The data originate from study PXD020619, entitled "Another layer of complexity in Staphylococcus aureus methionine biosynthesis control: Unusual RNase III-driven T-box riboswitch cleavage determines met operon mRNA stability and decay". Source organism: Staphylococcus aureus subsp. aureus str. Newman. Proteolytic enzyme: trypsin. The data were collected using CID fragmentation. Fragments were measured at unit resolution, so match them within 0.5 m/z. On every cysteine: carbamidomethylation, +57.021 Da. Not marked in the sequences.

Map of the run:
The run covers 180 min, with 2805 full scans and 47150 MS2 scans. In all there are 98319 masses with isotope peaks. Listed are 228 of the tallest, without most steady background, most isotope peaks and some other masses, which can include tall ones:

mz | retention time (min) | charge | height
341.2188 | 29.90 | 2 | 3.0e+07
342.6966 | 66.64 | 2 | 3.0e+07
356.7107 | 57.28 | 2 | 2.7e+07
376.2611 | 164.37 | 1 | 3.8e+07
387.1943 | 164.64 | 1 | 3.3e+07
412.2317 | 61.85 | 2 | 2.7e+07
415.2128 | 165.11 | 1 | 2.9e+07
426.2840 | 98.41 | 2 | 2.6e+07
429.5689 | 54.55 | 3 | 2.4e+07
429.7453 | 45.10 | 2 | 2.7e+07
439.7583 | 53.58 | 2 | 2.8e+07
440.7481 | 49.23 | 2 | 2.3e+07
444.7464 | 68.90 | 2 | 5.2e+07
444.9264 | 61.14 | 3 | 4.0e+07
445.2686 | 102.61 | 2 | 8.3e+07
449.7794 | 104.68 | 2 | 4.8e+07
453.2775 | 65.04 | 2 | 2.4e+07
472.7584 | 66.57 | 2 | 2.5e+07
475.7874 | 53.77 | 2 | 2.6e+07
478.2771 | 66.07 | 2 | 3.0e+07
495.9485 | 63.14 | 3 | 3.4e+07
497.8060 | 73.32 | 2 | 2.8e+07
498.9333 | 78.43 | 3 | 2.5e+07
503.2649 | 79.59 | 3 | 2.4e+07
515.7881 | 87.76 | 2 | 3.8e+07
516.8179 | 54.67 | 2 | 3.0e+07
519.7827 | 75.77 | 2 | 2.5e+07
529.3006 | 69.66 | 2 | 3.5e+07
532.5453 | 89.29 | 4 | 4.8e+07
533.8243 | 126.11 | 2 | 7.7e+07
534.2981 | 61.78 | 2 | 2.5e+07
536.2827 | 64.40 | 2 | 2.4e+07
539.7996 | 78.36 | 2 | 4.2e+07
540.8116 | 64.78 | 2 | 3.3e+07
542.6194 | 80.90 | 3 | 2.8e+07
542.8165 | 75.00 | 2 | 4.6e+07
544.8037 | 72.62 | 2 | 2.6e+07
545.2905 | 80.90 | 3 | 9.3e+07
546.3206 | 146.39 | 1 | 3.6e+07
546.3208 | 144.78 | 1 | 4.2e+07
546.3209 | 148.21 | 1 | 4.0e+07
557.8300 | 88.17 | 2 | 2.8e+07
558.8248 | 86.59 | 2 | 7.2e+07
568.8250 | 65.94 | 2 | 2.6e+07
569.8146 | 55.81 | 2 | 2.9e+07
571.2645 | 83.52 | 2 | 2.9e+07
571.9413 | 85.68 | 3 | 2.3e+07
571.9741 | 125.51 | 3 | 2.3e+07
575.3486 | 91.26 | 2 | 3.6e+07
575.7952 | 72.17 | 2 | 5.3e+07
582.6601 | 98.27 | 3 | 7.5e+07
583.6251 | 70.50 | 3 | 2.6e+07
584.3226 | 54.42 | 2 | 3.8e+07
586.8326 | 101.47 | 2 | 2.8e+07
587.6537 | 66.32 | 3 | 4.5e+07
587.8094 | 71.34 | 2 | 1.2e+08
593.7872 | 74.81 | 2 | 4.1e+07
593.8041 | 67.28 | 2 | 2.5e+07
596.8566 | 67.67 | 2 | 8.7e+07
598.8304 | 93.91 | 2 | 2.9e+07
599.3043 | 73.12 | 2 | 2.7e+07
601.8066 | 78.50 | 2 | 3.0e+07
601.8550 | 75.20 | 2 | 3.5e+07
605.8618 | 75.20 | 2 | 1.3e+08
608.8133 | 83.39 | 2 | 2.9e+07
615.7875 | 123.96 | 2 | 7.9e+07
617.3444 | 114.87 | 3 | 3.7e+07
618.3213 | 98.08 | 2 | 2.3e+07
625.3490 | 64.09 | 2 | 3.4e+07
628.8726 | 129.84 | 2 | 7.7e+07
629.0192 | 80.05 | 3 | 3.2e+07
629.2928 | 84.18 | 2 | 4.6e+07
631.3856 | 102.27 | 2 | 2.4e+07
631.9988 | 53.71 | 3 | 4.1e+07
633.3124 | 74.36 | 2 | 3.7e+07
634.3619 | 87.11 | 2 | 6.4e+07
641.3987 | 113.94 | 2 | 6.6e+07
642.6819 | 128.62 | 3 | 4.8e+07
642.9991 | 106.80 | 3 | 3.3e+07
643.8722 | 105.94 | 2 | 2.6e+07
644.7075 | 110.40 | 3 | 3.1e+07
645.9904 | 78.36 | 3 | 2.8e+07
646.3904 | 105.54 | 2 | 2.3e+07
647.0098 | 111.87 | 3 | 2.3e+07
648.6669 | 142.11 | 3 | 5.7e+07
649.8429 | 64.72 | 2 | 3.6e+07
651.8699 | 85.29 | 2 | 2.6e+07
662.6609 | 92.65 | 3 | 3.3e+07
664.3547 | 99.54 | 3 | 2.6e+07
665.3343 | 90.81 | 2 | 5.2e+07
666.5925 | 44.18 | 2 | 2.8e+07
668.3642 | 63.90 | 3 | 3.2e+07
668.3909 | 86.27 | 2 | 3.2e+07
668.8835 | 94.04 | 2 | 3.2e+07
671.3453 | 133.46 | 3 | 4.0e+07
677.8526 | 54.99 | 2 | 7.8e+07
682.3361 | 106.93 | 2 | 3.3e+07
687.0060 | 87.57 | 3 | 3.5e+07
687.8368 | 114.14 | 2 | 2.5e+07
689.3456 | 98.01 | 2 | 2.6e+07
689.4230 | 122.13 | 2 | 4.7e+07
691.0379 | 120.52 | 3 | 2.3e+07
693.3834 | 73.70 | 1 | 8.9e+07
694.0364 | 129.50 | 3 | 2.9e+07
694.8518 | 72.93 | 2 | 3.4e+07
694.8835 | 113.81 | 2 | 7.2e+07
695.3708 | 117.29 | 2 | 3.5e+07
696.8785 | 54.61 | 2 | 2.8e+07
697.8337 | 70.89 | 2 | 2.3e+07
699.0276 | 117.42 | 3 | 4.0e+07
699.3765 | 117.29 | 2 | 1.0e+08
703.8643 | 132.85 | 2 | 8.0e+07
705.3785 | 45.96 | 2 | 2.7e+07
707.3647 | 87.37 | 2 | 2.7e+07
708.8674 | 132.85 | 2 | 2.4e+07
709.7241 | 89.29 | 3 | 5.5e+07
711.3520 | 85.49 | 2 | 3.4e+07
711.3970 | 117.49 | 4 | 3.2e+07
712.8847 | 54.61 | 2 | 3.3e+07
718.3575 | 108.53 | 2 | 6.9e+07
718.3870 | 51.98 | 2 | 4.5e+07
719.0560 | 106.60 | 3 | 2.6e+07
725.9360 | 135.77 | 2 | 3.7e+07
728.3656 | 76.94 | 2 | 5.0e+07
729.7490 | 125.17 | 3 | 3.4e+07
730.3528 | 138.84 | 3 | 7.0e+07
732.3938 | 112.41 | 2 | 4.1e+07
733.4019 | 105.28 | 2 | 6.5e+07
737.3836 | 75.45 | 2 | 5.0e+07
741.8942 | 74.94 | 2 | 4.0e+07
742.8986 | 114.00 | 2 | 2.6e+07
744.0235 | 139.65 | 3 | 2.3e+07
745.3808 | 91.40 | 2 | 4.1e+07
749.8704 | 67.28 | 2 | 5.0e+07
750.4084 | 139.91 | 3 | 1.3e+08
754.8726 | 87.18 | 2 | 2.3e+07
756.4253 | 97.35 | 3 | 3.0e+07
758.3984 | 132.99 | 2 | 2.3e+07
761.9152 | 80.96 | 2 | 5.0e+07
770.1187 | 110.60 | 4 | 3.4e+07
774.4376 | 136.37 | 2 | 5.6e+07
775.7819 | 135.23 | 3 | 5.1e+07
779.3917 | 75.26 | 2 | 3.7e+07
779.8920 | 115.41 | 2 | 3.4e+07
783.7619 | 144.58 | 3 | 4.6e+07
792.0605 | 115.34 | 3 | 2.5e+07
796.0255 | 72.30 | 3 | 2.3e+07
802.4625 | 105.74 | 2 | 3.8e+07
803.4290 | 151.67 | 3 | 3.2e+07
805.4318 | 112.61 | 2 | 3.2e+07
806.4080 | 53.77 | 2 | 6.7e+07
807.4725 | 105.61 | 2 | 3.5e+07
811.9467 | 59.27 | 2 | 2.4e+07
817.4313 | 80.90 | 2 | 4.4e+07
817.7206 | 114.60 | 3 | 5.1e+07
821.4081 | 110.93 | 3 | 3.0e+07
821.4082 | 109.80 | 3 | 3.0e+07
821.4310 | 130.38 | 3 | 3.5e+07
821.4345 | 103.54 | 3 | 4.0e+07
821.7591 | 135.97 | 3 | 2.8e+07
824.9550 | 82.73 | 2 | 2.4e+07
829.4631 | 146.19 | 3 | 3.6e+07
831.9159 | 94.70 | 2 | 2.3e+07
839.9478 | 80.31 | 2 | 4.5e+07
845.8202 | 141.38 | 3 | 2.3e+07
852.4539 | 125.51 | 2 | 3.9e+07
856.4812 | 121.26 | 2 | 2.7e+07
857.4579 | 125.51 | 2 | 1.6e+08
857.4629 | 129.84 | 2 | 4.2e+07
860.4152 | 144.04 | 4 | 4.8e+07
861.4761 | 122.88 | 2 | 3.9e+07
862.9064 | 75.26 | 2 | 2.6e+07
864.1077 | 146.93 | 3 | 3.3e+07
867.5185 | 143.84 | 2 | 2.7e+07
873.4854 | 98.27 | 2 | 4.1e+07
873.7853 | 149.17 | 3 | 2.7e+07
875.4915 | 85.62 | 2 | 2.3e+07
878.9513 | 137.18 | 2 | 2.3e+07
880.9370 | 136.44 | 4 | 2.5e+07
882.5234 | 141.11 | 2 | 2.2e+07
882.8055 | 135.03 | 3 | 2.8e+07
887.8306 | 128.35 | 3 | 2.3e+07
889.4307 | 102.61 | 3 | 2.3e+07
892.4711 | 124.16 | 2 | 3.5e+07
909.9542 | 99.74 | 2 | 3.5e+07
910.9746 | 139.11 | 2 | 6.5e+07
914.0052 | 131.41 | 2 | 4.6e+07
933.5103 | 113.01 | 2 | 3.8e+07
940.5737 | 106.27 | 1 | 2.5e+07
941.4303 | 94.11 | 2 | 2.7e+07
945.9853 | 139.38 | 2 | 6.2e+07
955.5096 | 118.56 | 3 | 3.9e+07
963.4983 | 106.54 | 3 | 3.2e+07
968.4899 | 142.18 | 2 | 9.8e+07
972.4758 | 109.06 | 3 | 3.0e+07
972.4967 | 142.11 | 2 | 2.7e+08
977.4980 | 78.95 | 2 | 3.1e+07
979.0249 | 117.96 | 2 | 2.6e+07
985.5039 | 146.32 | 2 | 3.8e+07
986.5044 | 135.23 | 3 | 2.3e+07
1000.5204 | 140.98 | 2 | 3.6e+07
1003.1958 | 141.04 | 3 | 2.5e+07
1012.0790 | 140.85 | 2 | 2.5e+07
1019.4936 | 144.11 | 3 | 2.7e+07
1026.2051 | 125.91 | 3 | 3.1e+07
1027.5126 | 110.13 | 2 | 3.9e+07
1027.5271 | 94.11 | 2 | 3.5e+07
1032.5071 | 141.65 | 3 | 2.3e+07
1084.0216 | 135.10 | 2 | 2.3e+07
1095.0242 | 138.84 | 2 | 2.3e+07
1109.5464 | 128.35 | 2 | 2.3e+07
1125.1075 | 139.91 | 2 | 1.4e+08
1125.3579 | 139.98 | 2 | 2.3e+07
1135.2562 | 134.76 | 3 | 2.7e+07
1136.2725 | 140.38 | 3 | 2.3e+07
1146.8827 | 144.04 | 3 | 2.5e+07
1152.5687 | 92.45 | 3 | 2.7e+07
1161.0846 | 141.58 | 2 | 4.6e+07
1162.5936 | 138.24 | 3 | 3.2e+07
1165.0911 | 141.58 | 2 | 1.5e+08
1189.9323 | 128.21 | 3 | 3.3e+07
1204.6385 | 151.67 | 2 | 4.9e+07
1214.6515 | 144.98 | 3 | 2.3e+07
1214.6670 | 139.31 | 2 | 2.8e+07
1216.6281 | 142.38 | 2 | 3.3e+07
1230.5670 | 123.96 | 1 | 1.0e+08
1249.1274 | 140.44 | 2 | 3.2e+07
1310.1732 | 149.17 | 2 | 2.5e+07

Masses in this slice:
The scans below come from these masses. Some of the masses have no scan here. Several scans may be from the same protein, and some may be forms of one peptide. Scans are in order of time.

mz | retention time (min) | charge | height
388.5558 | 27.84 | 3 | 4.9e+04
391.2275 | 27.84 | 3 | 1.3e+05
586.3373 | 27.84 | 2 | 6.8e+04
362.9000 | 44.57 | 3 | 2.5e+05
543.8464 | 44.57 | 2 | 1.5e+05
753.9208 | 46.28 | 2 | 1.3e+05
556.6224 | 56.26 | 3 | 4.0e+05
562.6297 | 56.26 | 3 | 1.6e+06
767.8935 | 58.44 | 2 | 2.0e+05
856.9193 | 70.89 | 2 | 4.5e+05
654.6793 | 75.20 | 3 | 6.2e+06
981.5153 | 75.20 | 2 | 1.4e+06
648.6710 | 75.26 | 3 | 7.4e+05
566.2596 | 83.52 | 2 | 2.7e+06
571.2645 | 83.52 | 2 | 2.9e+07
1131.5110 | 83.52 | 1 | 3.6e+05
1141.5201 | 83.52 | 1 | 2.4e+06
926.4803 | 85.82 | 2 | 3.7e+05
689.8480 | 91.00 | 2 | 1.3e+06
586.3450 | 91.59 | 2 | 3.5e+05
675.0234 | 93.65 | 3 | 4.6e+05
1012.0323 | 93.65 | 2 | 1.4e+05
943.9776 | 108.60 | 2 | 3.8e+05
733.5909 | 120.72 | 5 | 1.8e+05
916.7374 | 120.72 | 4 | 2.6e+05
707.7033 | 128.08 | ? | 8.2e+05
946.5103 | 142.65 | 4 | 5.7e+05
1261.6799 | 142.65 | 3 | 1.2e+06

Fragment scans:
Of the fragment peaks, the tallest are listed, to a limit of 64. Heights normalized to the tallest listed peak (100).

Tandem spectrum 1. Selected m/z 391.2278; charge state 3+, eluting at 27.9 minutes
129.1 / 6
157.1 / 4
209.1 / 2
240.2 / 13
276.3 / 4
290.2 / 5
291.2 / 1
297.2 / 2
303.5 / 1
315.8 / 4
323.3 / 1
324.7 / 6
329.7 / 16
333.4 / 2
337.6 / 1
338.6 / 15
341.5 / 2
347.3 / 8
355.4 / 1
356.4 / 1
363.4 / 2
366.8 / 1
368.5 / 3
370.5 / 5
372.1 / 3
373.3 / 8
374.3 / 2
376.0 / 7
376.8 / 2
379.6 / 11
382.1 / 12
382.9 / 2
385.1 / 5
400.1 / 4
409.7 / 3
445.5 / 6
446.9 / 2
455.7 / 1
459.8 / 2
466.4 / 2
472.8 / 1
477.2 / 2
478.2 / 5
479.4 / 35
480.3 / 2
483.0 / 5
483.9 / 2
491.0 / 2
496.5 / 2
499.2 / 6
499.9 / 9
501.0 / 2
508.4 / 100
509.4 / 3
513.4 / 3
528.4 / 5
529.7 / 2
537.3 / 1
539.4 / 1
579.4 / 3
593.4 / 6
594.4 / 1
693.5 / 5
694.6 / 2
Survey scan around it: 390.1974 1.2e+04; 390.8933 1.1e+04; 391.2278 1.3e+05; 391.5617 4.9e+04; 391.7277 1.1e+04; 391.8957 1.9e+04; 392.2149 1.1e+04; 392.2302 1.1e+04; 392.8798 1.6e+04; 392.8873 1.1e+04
Assigned peaks: a2 at 129.1, b2 at 157.1, b6²⁺ at 290.2, y5²⁺ at 297.2, y3 at 382.1, y3 isotope at 382.9, b9²⁺ at 459.8, b5 at 478.2, y4 at 479.4, y4 isotope at 480.3, y9²⁺ at 508.4, b6 at 579.4, y5 at 593.4, y5 isotope at 594.4, b7 at 693.5
Hits:
#1 GVAHLTNPQVK(+8.01), very high, 99%
Source protein: Uncharacterized protein (NWMN_0860, A0A0H3K7T7)

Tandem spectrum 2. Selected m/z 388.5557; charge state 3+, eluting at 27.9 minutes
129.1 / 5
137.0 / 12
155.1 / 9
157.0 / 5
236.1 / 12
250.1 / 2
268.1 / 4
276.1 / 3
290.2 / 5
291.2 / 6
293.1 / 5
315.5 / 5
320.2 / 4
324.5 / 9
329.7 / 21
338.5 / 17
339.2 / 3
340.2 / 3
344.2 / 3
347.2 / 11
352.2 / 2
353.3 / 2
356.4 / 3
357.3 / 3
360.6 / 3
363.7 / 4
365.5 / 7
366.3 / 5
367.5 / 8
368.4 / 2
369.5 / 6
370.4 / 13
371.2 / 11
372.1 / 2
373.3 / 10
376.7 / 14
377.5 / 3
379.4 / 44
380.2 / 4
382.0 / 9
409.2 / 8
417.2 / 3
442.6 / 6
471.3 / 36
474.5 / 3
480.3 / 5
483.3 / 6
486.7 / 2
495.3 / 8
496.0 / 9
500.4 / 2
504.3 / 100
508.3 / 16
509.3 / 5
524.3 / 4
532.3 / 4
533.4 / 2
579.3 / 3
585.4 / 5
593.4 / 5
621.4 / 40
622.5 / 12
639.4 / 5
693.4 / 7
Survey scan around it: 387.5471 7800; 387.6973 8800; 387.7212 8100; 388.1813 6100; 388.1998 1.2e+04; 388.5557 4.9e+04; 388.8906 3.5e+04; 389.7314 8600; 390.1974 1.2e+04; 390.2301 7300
Relative to scan 1, this peptide measures about 8.02 Da lighter. Shared peaks include scan 1's b2, b6 and b7. Moved by the same mass, divided by the ion's charge: scan 1's y4 to 471.3, y5 to 585.4, y9²⁺ to 504.3.
Assigned peaks: b2 at 157.0, b7-H2O²⁺ at 338.5, b7²⁺ or b4-H2O at 347.2, y4 at 471.3, y9²⁺ at 504.3, b6 at 579.3, y5 at 585.4, b7 at 693.4
Hits:
#1 GVAHLTNPQVK, high, 95%
Source protein: Uncharacterized protein (NWMN_0860, A0A0H3K7T7)

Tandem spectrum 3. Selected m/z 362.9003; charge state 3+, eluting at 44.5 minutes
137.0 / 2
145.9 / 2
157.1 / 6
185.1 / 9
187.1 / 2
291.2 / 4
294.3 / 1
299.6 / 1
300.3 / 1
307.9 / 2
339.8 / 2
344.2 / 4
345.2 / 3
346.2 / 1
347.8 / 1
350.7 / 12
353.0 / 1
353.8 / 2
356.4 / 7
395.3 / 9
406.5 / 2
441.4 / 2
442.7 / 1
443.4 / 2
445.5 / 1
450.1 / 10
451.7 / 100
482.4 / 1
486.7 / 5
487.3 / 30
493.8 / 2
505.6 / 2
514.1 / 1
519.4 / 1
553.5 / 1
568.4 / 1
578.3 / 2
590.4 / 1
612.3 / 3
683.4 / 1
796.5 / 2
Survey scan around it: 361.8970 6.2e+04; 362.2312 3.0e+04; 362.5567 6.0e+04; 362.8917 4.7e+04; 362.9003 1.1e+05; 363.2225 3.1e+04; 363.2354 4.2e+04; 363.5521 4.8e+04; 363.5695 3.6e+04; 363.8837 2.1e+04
Assigned peaks: a2 at 157.1, b2 at 185.1, y2 at 291.2, y6-H2O²⁺ at 350.7, y7²⁺ at 395.3, y3 at 406.5, y8²⁺ at 451.7, y9²⁺ at 487.3, b8 at 796.5
Hits:
#1 LAIAQAIDK(+8.01)K(+8.01), very high, 99%
Source protein: Uncharacterized protein (NWMN_0860, A0A0H3K7T7)

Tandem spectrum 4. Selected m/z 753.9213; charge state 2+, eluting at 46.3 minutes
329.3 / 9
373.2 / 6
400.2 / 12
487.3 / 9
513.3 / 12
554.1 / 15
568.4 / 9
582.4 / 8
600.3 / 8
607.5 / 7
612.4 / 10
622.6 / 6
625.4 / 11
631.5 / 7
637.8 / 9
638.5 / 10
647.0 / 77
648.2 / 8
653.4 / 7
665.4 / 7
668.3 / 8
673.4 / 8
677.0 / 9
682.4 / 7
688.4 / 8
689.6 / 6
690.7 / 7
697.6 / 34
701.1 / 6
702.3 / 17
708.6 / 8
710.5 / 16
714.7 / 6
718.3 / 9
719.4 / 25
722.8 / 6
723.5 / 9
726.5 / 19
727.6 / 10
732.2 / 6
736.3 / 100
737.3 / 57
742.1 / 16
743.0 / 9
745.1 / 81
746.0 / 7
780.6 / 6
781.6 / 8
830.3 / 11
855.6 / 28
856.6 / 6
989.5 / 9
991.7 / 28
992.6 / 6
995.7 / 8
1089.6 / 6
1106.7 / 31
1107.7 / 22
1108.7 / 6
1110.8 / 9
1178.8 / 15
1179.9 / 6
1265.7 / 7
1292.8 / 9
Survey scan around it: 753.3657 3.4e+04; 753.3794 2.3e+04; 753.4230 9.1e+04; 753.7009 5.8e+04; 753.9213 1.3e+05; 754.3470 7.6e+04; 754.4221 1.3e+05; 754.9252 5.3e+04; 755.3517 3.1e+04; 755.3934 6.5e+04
Assigned peaks: y3 at 329.3, y4 at 400.2, y5 at 513.3, y10²⁺ at 554.1, y6 at 612.4, y12²⁺ at 647.0, b13²⁺ at 677.0, y13²⁺ at 697.6, y7 at 726.5, y7 isotope at 727.6, prec-H2O²⁺ at 745.1, b7 at 781.6, y8 at 855.6, y8 isotope at 856.6, y9 at 991.7, y9 isotope at 992.6, y10 at 1106.7, b10 at 1107.7, b10 isotope at 1108.7, b11 at 1178.8, b11 isotope at 1179.9, b12 at 1265.7, y12 at 1292.8
Hits:
#1 LTSVDK(+8.01)ENVLASSK(+8.01), very high, 99%
Source protein: 3-isopropylmalate dehydrogenase (leuB, P65100)

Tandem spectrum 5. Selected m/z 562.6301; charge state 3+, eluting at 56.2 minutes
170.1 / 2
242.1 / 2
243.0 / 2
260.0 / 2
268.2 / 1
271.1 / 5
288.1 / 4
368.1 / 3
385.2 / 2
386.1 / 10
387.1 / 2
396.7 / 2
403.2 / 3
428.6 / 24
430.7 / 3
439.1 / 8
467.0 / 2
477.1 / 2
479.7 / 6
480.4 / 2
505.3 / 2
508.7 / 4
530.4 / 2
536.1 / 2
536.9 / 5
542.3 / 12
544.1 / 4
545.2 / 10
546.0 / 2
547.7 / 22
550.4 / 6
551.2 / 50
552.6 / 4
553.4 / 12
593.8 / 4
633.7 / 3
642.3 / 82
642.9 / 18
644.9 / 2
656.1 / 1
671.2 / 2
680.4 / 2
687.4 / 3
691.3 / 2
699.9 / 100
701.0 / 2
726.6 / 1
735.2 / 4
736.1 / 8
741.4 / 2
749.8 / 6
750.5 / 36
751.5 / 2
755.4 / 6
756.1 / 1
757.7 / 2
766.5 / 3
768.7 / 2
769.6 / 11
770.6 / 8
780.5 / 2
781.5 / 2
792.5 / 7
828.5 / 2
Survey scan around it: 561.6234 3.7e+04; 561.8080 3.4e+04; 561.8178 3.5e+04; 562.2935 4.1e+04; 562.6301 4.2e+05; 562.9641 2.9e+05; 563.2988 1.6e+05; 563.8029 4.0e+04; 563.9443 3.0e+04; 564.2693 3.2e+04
Assigned peaks: b2 at 288.1, b3-NH3 at 386.1, b3-NH3 isotope at 387.1, b3 at 403.2, y11³⁺ at 428.6, y9²⁺ at 536.9, y10²⁺ at 593.8, y11²⁺ at 642.3, y12²⁺ at 699.9, y13²⁺ at 750.5, b13²⁺ at 766.5, y7 at 792.5
Hits:
#1 WTDPNNR(+10.01)PEQGLLK(+8.01), very high, 99%
Source protein: 3-isopropylmalate dehydrogenase (leuB, P65100)

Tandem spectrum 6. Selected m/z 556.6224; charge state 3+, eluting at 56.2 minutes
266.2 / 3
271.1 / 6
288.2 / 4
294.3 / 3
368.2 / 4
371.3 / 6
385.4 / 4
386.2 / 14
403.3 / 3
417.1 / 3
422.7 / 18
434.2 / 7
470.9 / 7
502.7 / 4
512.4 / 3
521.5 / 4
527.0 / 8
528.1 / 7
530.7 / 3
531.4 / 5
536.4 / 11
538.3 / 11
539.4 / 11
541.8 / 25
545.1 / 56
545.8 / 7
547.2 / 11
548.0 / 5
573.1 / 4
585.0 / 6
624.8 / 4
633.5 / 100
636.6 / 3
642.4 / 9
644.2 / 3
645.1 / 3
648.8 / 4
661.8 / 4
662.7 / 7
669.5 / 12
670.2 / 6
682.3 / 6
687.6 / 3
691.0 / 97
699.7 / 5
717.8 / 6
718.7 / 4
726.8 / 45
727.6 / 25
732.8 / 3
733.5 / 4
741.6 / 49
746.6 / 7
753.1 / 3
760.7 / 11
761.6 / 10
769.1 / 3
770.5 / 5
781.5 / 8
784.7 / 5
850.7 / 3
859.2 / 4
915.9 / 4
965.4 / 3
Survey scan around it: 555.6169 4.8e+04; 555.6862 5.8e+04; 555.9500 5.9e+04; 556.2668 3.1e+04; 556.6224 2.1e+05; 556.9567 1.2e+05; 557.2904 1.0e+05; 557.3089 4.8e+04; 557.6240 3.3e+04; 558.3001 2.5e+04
Compared with scan 5, this peptide measures about 18.02 Da lighter. Recurring here: scan 5's b2. Moved by the same mass, divided by the ion's charge: that scan's y10²⁺ to 585.0, y11²⁺ to 633.5, y11³⁺ to 422.7, y12²⁺ to 691.0, y13²⁺ to 741.6.
Assigned peaks: b2 at 288.2, y11³⁺ at 422.7, y8²⁺ at 470.9, b9-H2O²⁺ or b9-NH3²⁺ at 547.2, y10²⁺ at 585.0, y11²⁺ at 633.5, y6-H2O at 669.5, y12²⁺ at 691.0, y13²⁺ at 741.6
Hits:
#1 WTDPNNRPEQGLLK, very high, 99%
Source protein: 3-isopropylmalate dehydrogenase (leuB, P65100)

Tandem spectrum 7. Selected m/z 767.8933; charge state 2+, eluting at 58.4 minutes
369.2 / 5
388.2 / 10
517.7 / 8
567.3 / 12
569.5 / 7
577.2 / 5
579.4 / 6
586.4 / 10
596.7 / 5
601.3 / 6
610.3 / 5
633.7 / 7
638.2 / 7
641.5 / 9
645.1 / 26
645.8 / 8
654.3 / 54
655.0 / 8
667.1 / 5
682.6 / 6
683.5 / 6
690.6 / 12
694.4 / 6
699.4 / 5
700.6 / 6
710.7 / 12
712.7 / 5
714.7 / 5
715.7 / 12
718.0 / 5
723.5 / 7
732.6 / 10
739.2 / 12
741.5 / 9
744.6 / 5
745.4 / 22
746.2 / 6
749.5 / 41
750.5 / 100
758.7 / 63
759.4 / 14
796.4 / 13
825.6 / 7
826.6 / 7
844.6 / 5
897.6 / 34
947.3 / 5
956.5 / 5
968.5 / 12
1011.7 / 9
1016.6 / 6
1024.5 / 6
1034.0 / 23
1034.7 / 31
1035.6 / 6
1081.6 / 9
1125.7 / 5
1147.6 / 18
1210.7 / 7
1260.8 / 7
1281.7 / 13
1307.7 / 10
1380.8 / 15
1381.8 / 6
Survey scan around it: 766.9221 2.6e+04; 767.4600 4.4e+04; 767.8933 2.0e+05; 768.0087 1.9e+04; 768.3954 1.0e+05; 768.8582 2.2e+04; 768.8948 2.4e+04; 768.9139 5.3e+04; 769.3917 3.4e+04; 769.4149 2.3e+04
Assigned peaks: b3 at 388.2, y5 at 567.3, a5 at 610.3, b5 at 638.2, b11²⁺ at 641.5, y11²⁺ at 654.3, b6 at 739.2, prec-H2O²⁺ at 758.7, y7 at 796.4, y8 at 897.6, b8 at 968.5, y9-H2O at 1016.6, y9 at 1034.7, y9 isotope at 1035.6, b9 at 1081.6, y10 at 1147.6, b10 at 1210.7, b11 at 1281.7, y11 at 1307.7, b12 at 1380.8, b12 isotope at 1381.8
Hits:
#1 NICLHTNDIEAVK(+8.01), very high, 99%
Source protein: Glyoxalase-like domain-containing protein (NWMN_2164, A0A0H3K9Z4)

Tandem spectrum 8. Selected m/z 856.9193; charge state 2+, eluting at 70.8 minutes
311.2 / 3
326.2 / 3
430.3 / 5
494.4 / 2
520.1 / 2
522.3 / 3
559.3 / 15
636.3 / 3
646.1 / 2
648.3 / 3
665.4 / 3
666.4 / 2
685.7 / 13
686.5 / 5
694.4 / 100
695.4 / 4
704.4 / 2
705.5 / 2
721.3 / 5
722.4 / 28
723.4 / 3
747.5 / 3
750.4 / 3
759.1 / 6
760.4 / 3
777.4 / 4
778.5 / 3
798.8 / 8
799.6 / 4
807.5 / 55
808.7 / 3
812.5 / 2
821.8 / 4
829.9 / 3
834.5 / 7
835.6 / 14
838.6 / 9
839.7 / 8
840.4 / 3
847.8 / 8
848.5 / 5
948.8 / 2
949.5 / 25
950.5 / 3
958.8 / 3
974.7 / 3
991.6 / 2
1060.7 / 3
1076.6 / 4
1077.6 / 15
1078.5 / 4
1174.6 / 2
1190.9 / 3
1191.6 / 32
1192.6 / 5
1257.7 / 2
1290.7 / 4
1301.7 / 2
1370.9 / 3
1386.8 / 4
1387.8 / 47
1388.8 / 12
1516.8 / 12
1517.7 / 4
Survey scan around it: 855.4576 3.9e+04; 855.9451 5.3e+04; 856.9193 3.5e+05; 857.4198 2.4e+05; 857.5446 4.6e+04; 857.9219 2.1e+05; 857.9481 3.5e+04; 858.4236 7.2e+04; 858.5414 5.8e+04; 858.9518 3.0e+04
Assigned peaks: b3 at 326.2, y3 at 430.3, a5 at 494.4, b5 at 522.3, y4 at 559.3, b6 at 636.3, y10²⁺ at 646.1, y11-H2O²⁺ at 685.7, y11²⁺ at 694.4, y5-H2O at 704.4, y5 at 722.4, y5 isotope at 723.4, b7-NH3 at 747.5, y12²⁺ at 759.1, y13²⁺ at 807.5, y6 at 835.6, y7 at 949.5, y7 isotope at 950.5, b9-NH3 at 974.7, b9 at 991.6, y8 at 1077.6, y8 isotope at 1078.5, y9-NH3 at 1174.6, y9 at 1191.6, y9 isotope at 1192.6, y10 at 1290.7, a12 at 1386.8, y11 at 1387.8, y11 isotope at 1388.8, y12 at 1516.8, y12 isotope at 1517.7
Hits:
#1 VPEPVNQNIYEMNR(+10.01), very high, 99%
Source protein: Glutamine synthetase (glnA, P0A040)

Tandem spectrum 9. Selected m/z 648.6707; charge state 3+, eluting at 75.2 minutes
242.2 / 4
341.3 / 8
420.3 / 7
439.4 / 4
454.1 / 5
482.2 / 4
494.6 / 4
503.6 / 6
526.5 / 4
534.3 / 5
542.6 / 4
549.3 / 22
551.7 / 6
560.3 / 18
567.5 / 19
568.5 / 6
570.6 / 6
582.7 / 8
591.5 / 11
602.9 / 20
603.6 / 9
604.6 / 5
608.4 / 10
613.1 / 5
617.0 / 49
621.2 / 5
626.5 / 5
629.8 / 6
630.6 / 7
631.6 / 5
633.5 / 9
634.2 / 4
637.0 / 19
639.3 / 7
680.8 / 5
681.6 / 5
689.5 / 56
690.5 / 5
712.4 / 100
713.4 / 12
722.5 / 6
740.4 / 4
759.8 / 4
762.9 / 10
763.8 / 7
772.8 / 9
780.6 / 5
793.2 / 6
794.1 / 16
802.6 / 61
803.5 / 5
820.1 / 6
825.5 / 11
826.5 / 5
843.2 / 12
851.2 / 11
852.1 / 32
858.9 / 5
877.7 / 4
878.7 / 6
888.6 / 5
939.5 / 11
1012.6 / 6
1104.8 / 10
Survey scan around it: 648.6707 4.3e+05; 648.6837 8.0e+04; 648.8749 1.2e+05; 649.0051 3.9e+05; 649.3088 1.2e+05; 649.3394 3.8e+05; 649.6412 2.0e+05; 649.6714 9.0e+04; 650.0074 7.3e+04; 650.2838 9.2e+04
Assigned peaks: b3 at 341.3, y3 at 420.3, b8²⁺ at 439.4, b9²⁺ at 503.6, y8²⁺ at 534.3, y4 at 549.3, b10²⁺ at 560.3, b5 at 567.5, b5 isotope at 568.5, y9²⁺ at 591.5, b11²⁺ at 617.0, y11²⁺ at 689.5, y5 at 712.4, y5 isotope at 713.4, b13²⁺ at 762.9, y13²⁺ at 802.6, y6 at 825.5, y6 isotope at 826.5, y14-H2O²⁺ at 843.2, y14²⁺ at 852.1, b8 at 877.7, y7 at 939.5
Hits:
#1 LKVPEPVNQNIYEMNR, very high, 99%
Source protein: Glutamine synthetase (glnA, P0A040)

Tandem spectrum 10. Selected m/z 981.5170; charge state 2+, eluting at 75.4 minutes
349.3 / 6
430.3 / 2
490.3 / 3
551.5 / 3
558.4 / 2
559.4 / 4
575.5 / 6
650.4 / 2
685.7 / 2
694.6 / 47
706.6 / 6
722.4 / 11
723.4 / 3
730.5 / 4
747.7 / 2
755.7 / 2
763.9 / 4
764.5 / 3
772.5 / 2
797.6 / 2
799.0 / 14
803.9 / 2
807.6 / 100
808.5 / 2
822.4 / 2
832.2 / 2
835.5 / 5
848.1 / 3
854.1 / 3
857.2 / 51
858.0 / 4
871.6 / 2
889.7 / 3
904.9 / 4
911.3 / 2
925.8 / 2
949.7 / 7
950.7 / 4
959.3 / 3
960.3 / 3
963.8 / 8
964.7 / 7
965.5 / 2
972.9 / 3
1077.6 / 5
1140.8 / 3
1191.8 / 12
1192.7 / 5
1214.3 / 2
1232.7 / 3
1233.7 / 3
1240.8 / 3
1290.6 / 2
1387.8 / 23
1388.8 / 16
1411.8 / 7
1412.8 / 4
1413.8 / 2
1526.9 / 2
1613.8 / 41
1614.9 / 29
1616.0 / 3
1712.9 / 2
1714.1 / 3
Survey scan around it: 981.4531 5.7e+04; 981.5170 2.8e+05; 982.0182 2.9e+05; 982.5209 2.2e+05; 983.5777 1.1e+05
Relative to scan 8, this peptide measures about 249.20 Da heavier. Recurring here: that scan's y6, y7, y8, y9, y10, y11, y11²⁺ and y13²⁺. Shifted by that mass: that scan's b3 to 575.5 (b5 here), b9 to 1240.8 (b11 here).
Assigned peaks: b3 at 349.3, y3 at 430.3, b5-NH3 at 558.4, y4 at 559.4, b5 at 575.5, y11²⁺ at 694.6, y5 at 722.4, y5 isotope at 723.4, y13²⁺ at 807.6, y6 at 835.5, y14²⁺ at 857.2, y7 at 949.7, y7 isotope at 950.7, y8 at 1077.6, y9 at 1191.8, y9 isotope at 1192.7, b11 at 1240.8, y10 at 1290.6, y11 at 1387.8, y11 isotope at 1388.8, y13 at 1613.8, y13 isotope at 1614.9, y14 at 1712.9
Hits:
#1 LK(+8.01)VPEPVNQNIYEMNR(+10.01), very high, 99%
Source protein: Glutamine synthetase (glnA, P0A040)

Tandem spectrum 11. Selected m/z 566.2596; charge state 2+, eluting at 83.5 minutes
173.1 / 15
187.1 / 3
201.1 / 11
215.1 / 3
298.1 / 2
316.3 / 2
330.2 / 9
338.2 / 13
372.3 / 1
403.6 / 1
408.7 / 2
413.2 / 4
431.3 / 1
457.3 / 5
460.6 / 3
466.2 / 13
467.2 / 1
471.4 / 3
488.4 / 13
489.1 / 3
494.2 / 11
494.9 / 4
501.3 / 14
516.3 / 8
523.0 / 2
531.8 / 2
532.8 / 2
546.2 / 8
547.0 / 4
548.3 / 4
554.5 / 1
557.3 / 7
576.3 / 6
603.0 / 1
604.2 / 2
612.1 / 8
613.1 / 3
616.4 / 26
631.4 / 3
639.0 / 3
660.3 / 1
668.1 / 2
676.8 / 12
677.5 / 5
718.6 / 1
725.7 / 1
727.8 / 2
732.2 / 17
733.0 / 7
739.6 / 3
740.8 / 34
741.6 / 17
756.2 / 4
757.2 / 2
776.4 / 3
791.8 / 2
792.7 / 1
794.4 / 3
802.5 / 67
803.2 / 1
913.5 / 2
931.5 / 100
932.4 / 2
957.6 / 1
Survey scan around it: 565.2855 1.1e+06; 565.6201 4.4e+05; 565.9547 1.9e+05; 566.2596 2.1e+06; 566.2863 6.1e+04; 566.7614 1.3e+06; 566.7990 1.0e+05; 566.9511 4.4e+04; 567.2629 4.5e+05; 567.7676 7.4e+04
Assigned peaks: a2 at 173.1, b2 at 201.1, b3 at 330.2, y2 at 338.2, y6²⁺ at 466.2, y3 at 501.3, b4 at 516.3, prec-H2O²⁺ at 557.3, y4 at 616.4, b5 at 631.4, b6-H2O at 776.4, b6 at 794.4, y5 at 802.5, y6-H2O at 913.5, y6 at 931.5, y6 isotope at 932.4
Hits:
#1 SIEWDYYR, very high, 99%
Source protein: Glutamine synthetase (glnA, P0A040)

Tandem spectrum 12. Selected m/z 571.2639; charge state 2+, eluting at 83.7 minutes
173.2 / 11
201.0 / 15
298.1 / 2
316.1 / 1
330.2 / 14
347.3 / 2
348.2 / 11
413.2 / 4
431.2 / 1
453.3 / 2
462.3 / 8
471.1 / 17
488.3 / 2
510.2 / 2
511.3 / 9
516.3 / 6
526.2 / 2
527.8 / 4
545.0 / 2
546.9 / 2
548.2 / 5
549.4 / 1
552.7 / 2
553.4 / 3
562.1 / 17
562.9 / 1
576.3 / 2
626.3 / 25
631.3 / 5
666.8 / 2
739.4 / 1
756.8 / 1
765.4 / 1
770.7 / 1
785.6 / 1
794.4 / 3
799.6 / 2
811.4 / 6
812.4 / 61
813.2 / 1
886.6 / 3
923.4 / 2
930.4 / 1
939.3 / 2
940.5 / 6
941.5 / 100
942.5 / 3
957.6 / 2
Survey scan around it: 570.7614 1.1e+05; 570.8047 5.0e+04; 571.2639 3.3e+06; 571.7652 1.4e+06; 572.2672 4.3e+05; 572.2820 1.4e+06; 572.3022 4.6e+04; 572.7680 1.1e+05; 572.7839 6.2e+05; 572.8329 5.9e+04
Relative to scan 11, the neutral mass is about 10.01 Da heavier. The peaks in common include that scan's b2, b3, b4 and b5. Shifted by that mass: that scan's y2 to 348.2, y3 to 511.3, y4 to 626.3, y5 to 812.4, y6 to 941.5.
Assigned peaks: a2 at 173.2, b2 at 201.0, b3 at 330.2, y2 at 348.2, y6-H2O²⁺ at 462.3, y6²⁺ at 471.1, y3 at 511.3, b4 at 516.3, y7²⁺ at 527.8, prec-H2O²⁺ at 562.1, y4 at 626.3, b5 at 631.3, y5 at 812.4, y5 isotope at 813.2, y6 at 941.5, y6 isotope at 942.5, b7 at 957.6
Hits:
#1 SIEWDYYR(+10.01), very high, 99%
Source protein: Glutamine synthetase (glnA, P0A040)

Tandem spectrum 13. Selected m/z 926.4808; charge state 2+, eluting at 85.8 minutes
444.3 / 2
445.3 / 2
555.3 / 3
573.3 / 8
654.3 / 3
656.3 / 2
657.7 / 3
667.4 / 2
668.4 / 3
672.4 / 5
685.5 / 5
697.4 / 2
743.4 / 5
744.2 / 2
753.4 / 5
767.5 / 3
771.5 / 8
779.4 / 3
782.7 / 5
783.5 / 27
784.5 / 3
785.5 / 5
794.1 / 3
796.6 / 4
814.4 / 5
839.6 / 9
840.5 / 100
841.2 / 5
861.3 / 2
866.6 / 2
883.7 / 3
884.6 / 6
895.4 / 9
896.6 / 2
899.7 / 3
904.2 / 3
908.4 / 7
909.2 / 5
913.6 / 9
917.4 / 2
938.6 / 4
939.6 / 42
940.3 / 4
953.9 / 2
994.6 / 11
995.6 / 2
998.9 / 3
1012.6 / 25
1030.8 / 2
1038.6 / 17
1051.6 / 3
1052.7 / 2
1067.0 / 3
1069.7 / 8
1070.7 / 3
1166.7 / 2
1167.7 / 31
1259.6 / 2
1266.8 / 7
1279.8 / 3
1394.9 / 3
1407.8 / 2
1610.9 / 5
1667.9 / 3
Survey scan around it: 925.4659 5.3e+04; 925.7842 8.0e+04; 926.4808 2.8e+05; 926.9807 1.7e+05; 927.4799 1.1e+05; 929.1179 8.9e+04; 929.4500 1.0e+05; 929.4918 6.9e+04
Assigned peaks: y3 at 445.3, y4-H2O at 555.3, y4 at 573.3, b6-H2O at 667.4, b6 at 685.5, y6 at 783.5, y6 isotope at 784.5, b7-H2O at 796.6, b7 at 814.4, y7 at 840.5, b8 at 913.6, y8 at 939.6, b9-H2O at 994.6, b9 at 1012.6, y9 at 1038.6, b10-H2O at 1051.6, b10 at 1069.7, b10 isotope at 1070.7, b11 at 1166.7, y10 at 1167.7, y11 at 1266.8, b12 at 1279.8, b13 at 1407.8, y14 at 1610.9, b15 at 1667.9
Hits:
#1 LQSEQVEVVGPIQMER(+10.01), very high, 99%
Source protein: Glyoxalase-like domain-containing protein (NWMN_2164, A0A0H3K9Z4)

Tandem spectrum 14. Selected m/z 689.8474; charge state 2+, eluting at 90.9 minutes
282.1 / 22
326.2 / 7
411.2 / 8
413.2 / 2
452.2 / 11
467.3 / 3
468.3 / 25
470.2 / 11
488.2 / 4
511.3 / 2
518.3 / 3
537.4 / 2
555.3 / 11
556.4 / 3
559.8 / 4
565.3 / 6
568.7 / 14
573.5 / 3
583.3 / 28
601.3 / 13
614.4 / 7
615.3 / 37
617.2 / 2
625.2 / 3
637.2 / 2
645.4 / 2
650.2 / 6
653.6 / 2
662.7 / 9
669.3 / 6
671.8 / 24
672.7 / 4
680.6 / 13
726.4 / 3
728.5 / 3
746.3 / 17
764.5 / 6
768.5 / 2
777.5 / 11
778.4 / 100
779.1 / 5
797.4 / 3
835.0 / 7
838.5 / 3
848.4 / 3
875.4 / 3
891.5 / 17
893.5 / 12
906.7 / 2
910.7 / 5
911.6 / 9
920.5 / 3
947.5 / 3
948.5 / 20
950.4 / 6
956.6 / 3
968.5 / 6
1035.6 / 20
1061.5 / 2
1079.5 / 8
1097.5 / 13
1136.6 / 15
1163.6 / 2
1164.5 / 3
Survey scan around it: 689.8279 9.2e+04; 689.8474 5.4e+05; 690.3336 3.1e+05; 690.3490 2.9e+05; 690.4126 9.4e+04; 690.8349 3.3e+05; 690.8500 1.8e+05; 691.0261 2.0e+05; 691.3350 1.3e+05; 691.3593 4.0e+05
Assigned peaks: y2 at 282.1, b3-H2O at 326.2, y3 at 411.2, b4-H2O at 413.2, y4 at 468.3, b5-H2O at 470.2, b5 at 488.2, y9²⁺ at 518.3, y10²⁺ at 568.7, b6-H2O at 583.3, b6 at 601.3, y5 at 615.3, prec-H2O²⁺ at 680.6, b7-H2O at 746.3, b7 at 764.5, y6 at 778.4, y7 at 891.5, b8-H2O at 893.5, b8 at 911.6, y8 at 948.5, b9-H2O at 950.4, b9 at 968.5, y9 at 1035.6, b10-H2O at 1079.5, b10 at 1097.5, y10 at 1136.6
Hits:
#1 ELTSGIYFGEPR(+10.01), very high, 99%
Source protein: 3-isopropylmalate dehydrogenase (leuB, P65100)

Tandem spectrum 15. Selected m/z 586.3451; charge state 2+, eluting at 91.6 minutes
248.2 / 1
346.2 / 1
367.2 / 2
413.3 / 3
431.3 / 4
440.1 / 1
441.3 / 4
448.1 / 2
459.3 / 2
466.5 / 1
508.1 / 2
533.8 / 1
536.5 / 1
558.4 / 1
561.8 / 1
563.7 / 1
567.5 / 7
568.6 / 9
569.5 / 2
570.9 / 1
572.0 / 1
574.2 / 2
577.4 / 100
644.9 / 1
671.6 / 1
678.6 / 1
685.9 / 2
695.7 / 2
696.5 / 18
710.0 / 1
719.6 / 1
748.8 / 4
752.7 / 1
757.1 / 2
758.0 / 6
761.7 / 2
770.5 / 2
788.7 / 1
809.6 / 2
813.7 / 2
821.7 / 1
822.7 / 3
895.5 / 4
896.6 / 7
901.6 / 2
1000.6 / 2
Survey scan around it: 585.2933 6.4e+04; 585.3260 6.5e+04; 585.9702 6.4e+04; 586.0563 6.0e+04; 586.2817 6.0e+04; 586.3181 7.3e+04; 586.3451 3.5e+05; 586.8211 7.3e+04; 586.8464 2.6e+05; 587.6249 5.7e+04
Assigned peaks: b4-NH3 at 459.3, y5 at 567.5, prec-H2O²⁺ at 577.4, y6 at 696.5, y7 at 809.6, y8 at 896.6
Hits:
#1 QFSIETVIVK(+8.01), very high, 99%
Source protein: Glyoxalase-like domain-containing protein (NWMN_2164, A0A0H3K9Z4)

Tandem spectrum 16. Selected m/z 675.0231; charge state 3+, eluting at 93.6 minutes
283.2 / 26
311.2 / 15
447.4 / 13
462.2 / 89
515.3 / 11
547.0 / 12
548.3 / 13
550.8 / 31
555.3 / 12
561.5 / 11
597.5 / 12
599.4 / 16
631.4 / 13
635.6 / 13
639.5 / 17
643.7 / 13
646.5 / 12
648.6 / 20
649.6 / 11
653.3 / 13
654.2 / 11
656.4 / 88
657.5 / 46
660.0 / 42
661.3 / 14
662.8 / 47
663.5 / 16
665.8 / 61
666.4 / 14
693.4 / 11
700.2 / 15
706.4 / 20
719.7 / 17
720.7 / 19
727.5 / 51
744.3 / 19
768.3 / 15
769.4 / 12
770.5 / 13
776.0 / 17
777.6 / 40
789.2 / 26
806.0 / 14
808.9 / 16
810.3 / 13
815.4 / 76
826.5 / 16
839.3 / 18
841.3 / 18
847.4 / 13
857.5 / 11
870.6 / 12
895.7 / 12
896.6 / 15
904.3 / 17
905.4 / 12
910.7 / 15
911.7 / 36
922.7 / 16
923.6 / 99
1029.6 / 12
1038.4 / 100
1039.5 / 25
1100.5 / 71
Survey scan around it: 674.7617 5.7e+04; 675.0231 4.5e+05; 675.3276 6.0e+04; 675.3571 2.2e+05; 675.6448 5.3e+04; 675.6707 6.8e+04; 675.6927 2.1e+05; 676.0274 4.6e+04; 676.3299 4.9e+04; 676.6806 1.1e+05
Assigned peaks: y2 at 283.2, y8²⁺ at 462.2, b9²⁺ at 515.3, b10²⁺ at 550.8, y10²⁺ at 555.3, b11²⁺ at 599.4, y5 at 656.4, y5 isotope at 657.5, y6 at 727.5, b6 at 744.3, y7 at 826.5, b7 at 857.5, y8 at 923.6, b9 at 1029.6, b10 at 1100.5
Hits:
#1 K(+8.01)AEEMFLGDAPVAPIYQK(+8.01), very high, 99%
Source protein: Uncharacterized protein (NWMN_0860, A0A0H3K7T7)

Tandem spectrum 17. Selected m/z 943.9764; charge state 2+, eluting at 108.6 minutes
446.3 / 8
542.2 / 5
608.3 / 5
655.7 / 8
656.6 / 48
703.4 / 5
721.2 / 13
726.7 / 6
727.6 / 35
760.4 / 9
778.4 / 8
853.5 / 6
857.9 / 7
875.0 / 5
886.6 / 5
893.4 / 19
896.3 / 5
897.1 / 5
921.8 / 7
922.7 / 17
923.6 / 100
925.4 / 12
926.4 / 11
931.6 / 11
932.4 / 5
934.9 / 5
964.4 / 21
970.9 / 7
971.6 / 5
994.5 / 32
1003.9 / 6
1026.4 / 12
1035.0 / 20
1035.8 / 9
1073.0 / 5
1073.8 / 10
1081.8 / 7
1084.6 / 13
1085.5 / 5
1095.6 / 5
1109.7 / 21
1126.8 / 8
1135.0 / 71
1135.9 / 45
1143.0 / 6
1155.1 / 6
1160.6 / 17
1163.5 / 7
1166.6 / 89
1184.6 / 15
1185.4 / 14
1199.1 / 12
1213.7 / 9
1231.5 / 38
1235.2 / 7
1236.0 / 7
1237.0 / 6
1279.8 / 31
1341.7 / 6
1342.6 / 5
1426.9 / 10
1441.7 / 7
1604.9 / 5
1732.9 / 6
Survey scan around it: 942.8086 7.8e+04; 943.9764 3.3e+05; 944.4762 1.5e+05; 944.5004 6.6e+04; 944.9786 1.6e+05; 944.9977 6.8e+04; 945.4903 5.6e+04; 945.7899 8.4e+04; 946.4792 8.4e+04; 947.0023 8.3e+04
Compared with scan 16, this peptide measures about 136.11 Da lighter. Recurring here: that scan's y5, y6 and y8. Shifted by that mass: that scan's b6 to 608.3 (b5 here), b7 to 721.2 (b6 here), b9 to 893.4 (b8 here), b10 to 964.4 (b9 here).
Assigned peaks: y3 at 446.3, b5 at 608.3, y5 at 656.6, b6-H2O at 703.4, b6 at 721.2, y6 at 727.6, b7-H2O at 760.4, b7 at 778.4, b8 at 893.4, y8 at 923.6, b9 at 964.4, y9 at 994.5, y10 at 1109.7, b11 at 1160.6, y11 at 1166.6, b12-H2O at 1213.7, b12 at 1231.5, y12 at 1279.8, y13 at 1426.9, b14 at 1441.7, b15 at 1604.9, b16 at 1732.9
Hits:
#1 AEEMFLGDAPVAPIYQK(+8.01), very high, 99%
Source protein: Uncharacterized protein (NWMN_0860, A0A0H3K7T7)

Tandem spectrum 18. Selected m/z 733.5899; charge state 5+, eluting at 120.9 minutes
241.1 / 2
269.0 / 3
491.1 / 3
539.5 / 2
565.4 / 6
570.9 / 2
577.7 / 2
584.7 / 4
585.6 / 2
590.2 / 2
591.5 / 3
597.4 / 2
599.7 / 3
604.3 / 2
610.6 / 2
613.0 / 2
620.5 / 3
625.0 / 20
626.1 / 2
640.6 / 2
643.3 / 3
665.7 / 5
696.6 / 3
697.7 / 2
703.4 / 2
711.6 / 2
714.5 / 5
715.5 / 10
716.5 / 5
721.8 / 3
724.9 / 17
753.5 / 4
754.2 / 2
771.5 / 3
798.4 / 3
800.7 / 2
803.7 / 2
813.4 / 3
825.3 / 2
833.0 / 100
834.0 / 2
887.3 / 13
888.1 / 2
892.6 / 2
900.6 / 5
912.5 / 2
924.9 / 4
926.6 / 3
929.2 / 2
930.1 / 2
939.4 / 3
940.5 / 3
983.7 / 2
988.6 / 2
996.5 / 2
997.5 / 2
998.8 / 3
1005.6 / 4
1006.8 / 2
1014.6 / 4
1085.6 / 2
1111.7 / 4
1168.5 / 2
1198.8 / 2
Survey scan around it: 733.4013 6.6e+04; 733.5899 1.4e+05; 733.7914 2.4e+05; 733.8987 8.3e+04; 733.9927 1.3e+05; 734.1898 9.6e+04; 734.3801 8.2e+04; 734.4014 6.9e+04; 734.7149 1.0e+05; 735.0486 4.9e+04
Assigned peaks: y19³⁺ or b19³⁺ at 724.9, y22³⁺ at 833.0, y23³⁺ at 887.3, b8 at 892.6, b9 at 1005.6, b9 isotope at 1006.8, b10 at 1168.5
Hits:
#1 K(+8.01)VVNEVSQLYPEVTVNHLLVDACSMHLITNPK(+8.01), high, 85%
Source protein: 3-isopropylmalate dehydrogenase (leuB, P65100)

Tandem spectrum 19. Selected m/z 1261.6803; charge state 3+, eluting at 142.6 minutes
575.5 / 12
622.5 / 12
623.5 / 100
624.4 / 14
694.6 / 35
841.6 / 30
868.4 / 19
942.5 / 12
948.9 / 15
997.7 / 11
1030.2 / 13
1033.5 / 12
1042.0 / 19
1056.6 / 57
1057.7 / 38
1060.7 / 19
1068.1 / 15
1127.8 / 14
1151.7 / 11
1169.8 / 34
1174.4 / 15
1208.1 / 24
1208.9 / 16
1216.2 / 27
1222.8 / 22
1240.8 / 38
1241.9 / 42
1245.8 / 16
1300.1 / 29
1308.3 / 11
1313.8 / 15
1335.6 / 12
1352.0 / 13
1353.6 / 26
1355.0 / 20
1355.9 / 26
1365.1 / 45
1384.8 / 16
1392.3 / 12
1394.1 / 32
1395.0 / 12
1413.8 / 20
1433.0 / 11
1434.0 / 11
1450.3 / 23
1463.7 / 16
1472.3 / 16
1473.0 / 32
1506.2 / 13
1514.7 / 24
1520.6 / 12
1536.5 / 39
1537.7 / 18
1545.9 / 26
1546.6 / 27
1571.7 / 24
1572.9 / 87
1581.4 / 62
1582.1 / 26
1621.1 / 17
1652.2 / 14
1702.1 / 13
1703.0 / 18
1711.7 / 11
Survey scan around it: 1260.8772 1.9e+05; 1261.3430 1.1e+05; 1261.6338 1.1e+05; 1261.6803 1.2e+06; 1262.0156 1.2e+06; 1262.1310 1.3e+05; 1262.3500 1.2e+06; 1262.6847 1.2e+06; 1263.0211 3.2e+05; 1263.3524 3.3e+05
Assigned peaks: y5 at 623.5, y5 isotope at 624.4, y6 at 694.6, y7 at 841.6, y8 at 942.5, y9 at 1056.6, y9 isotope at 1057.7, y10-H2O at 1151.7, y10 at 1169.8, b11-H2O or y11-H2O at 1222.8, y11 or b11 at 1240.8, b27-H2O²⁺ at 1536.5, b15 at 1702.1
Hits:
#1 ALNDETLQIELEK(+8.01)PVPYINQLLALNTFAPQNEK(+8.01), high, 90%
Source protein: Uncharacterized protein (NWMN_0860, A0A0H3K7T7)

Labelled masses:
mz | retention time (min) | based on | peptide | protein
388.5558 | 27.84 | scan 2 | GVAHLTNPQVK | Uncharacterized protein (A0A0H3K7T7)
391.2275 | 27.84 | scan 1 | GVAHLTNPQVK(+8.01) | Uncharacterized protein (A0A0H3K7T7)
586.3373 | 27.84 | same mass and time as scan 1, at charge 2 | GVAHLTNPQVK(+8.01) | Uncharacterized protein (A0A0H3K7T7)
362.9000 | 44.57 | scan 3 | LAIAQAIDK(+8.01)K(+8.01) | Uncharacterized protein (A0A0H3K7T7)
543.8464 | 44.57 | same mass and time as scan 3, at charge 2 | LAIAQAIDK(+8.01)K(+8.01) | Uncharacterized protein (A0A0H3K7T7)
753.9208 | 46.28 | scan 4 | LTSVDK(+8.01)ENVLASSK(+8.01) | leuB
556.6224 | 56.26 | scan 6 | WTDPNNRPEQGLLK | leuB
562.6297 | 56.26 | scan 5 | WTDPNNR(+10.01)PEQGLLK(+8.01) | leuB
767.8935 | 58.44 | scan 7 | NICLHTNDIEAVK(+8.01) | Glyoxalase-like domain-containing protein (A0A0H3K9Z4)
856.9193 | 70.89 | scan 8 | VPEPVNQNIYEMNR(+10.01) | glnA
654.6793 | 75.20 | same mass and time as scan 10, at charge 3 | LK(+8.01)VPEPVNQNIYEMNR(+10.01) | glnA
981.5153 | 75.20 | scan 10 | LK(+8.01)VPEPVNQNIYEMNR(+10.01) | glnA
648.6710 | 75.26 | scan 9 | LKVPEPVNQNIYEMNR | glnA
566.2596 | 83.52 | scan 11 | SIEWDYYR | glnA
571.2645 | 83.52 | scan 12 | SIEWDYYR(+10.01) | glnA
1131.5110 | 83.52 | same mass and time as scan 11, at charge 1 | SIEWDYYR | glnA
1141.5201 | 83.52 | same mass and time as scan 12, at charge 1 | SIEWDYYR(+10.01) | glnA
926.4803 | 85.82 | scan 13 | LQSEQVEVVGPIQMER(+10.01) | Glyoxalase-like domain-containing protein (A0A0H3K9Z4)
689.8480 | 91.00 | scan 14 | ELTSGIYFGEPR(+10.01) | leuB
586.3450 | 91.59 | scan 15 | QFSIETVIVK(+8.01) | Glyoxalase-like domain-containing protein (A0A0H3K9Z4)
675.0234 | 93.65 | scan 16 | K(+8.01)AEEMFLGDAPVAPIYQK(+8.01) | Uncharacterized protein (A0A0H3K7T7)
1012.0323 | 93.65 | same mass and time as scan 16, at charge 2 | K(+8.01)AEEMFLGDAPVAPIYQK(+8.01) | Uncharacterized protein (A0A0H3K7T7)
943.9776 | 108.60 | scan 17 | AEEMFLGDAPVAPIYQK(+8.01) | Uncharacterized protein (A0A0H3K7T7)
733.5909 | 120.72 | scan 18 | K(+8.01)VVNEVSQLYPEVTVNHLLVDACSMHLITNPK(+8.01) | leuB
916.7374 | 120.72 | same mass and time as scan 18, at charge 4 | K(+8.01)VVNEVSQLYPEVTVNHLLVDACSMHLITNPK(+8.01) | leuB
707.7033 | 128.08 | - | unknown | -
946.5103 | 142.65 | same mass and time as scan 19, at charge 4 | ALNDETLQIELEK(+8.01)PVPYINQLLALNTFAPQNEK(+8.01) | Uncharacterized protein (A0A0H3K7T7)
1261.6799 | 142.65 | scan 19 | ALNDETLQIELEK(+8.01)PVPYINQLLALNTFAPQNEK(+8.01) | Uncharacterized protein (A0A0H3K7T7)

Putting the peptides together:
- Scans 1, 2, 3, 16, 17 and 19: 5 peptides of Uncharacterized protein (NWMN_0860, A0A0H3K7T7). These scans cover residues 158-190, 309-318 and 492-520 of its 551 residues.
- Scans 4, 5, 6, 14 and 18: 4 peptides of 3-isopropylmalate dehydrogenase (leuB, P65100). These scans cover residues 79-92, 133-144, 180-193 and 197-228 of its 348 residues.
- Scans 7, 13 and 15: 3 peptides of Glyoxalase-like domain-containing protein (NWMN_2164, A0A0H3K9Z4). These scans cover residues 89-101, 104-119 and 168-177 of its 254 residues.
- Scans 8, 9, 10, 11 and 12: 3 peptides of Glutamine synthetase (glnA, P0A040). These scans cover residues 364-379 and 424-431 of its 446 residues.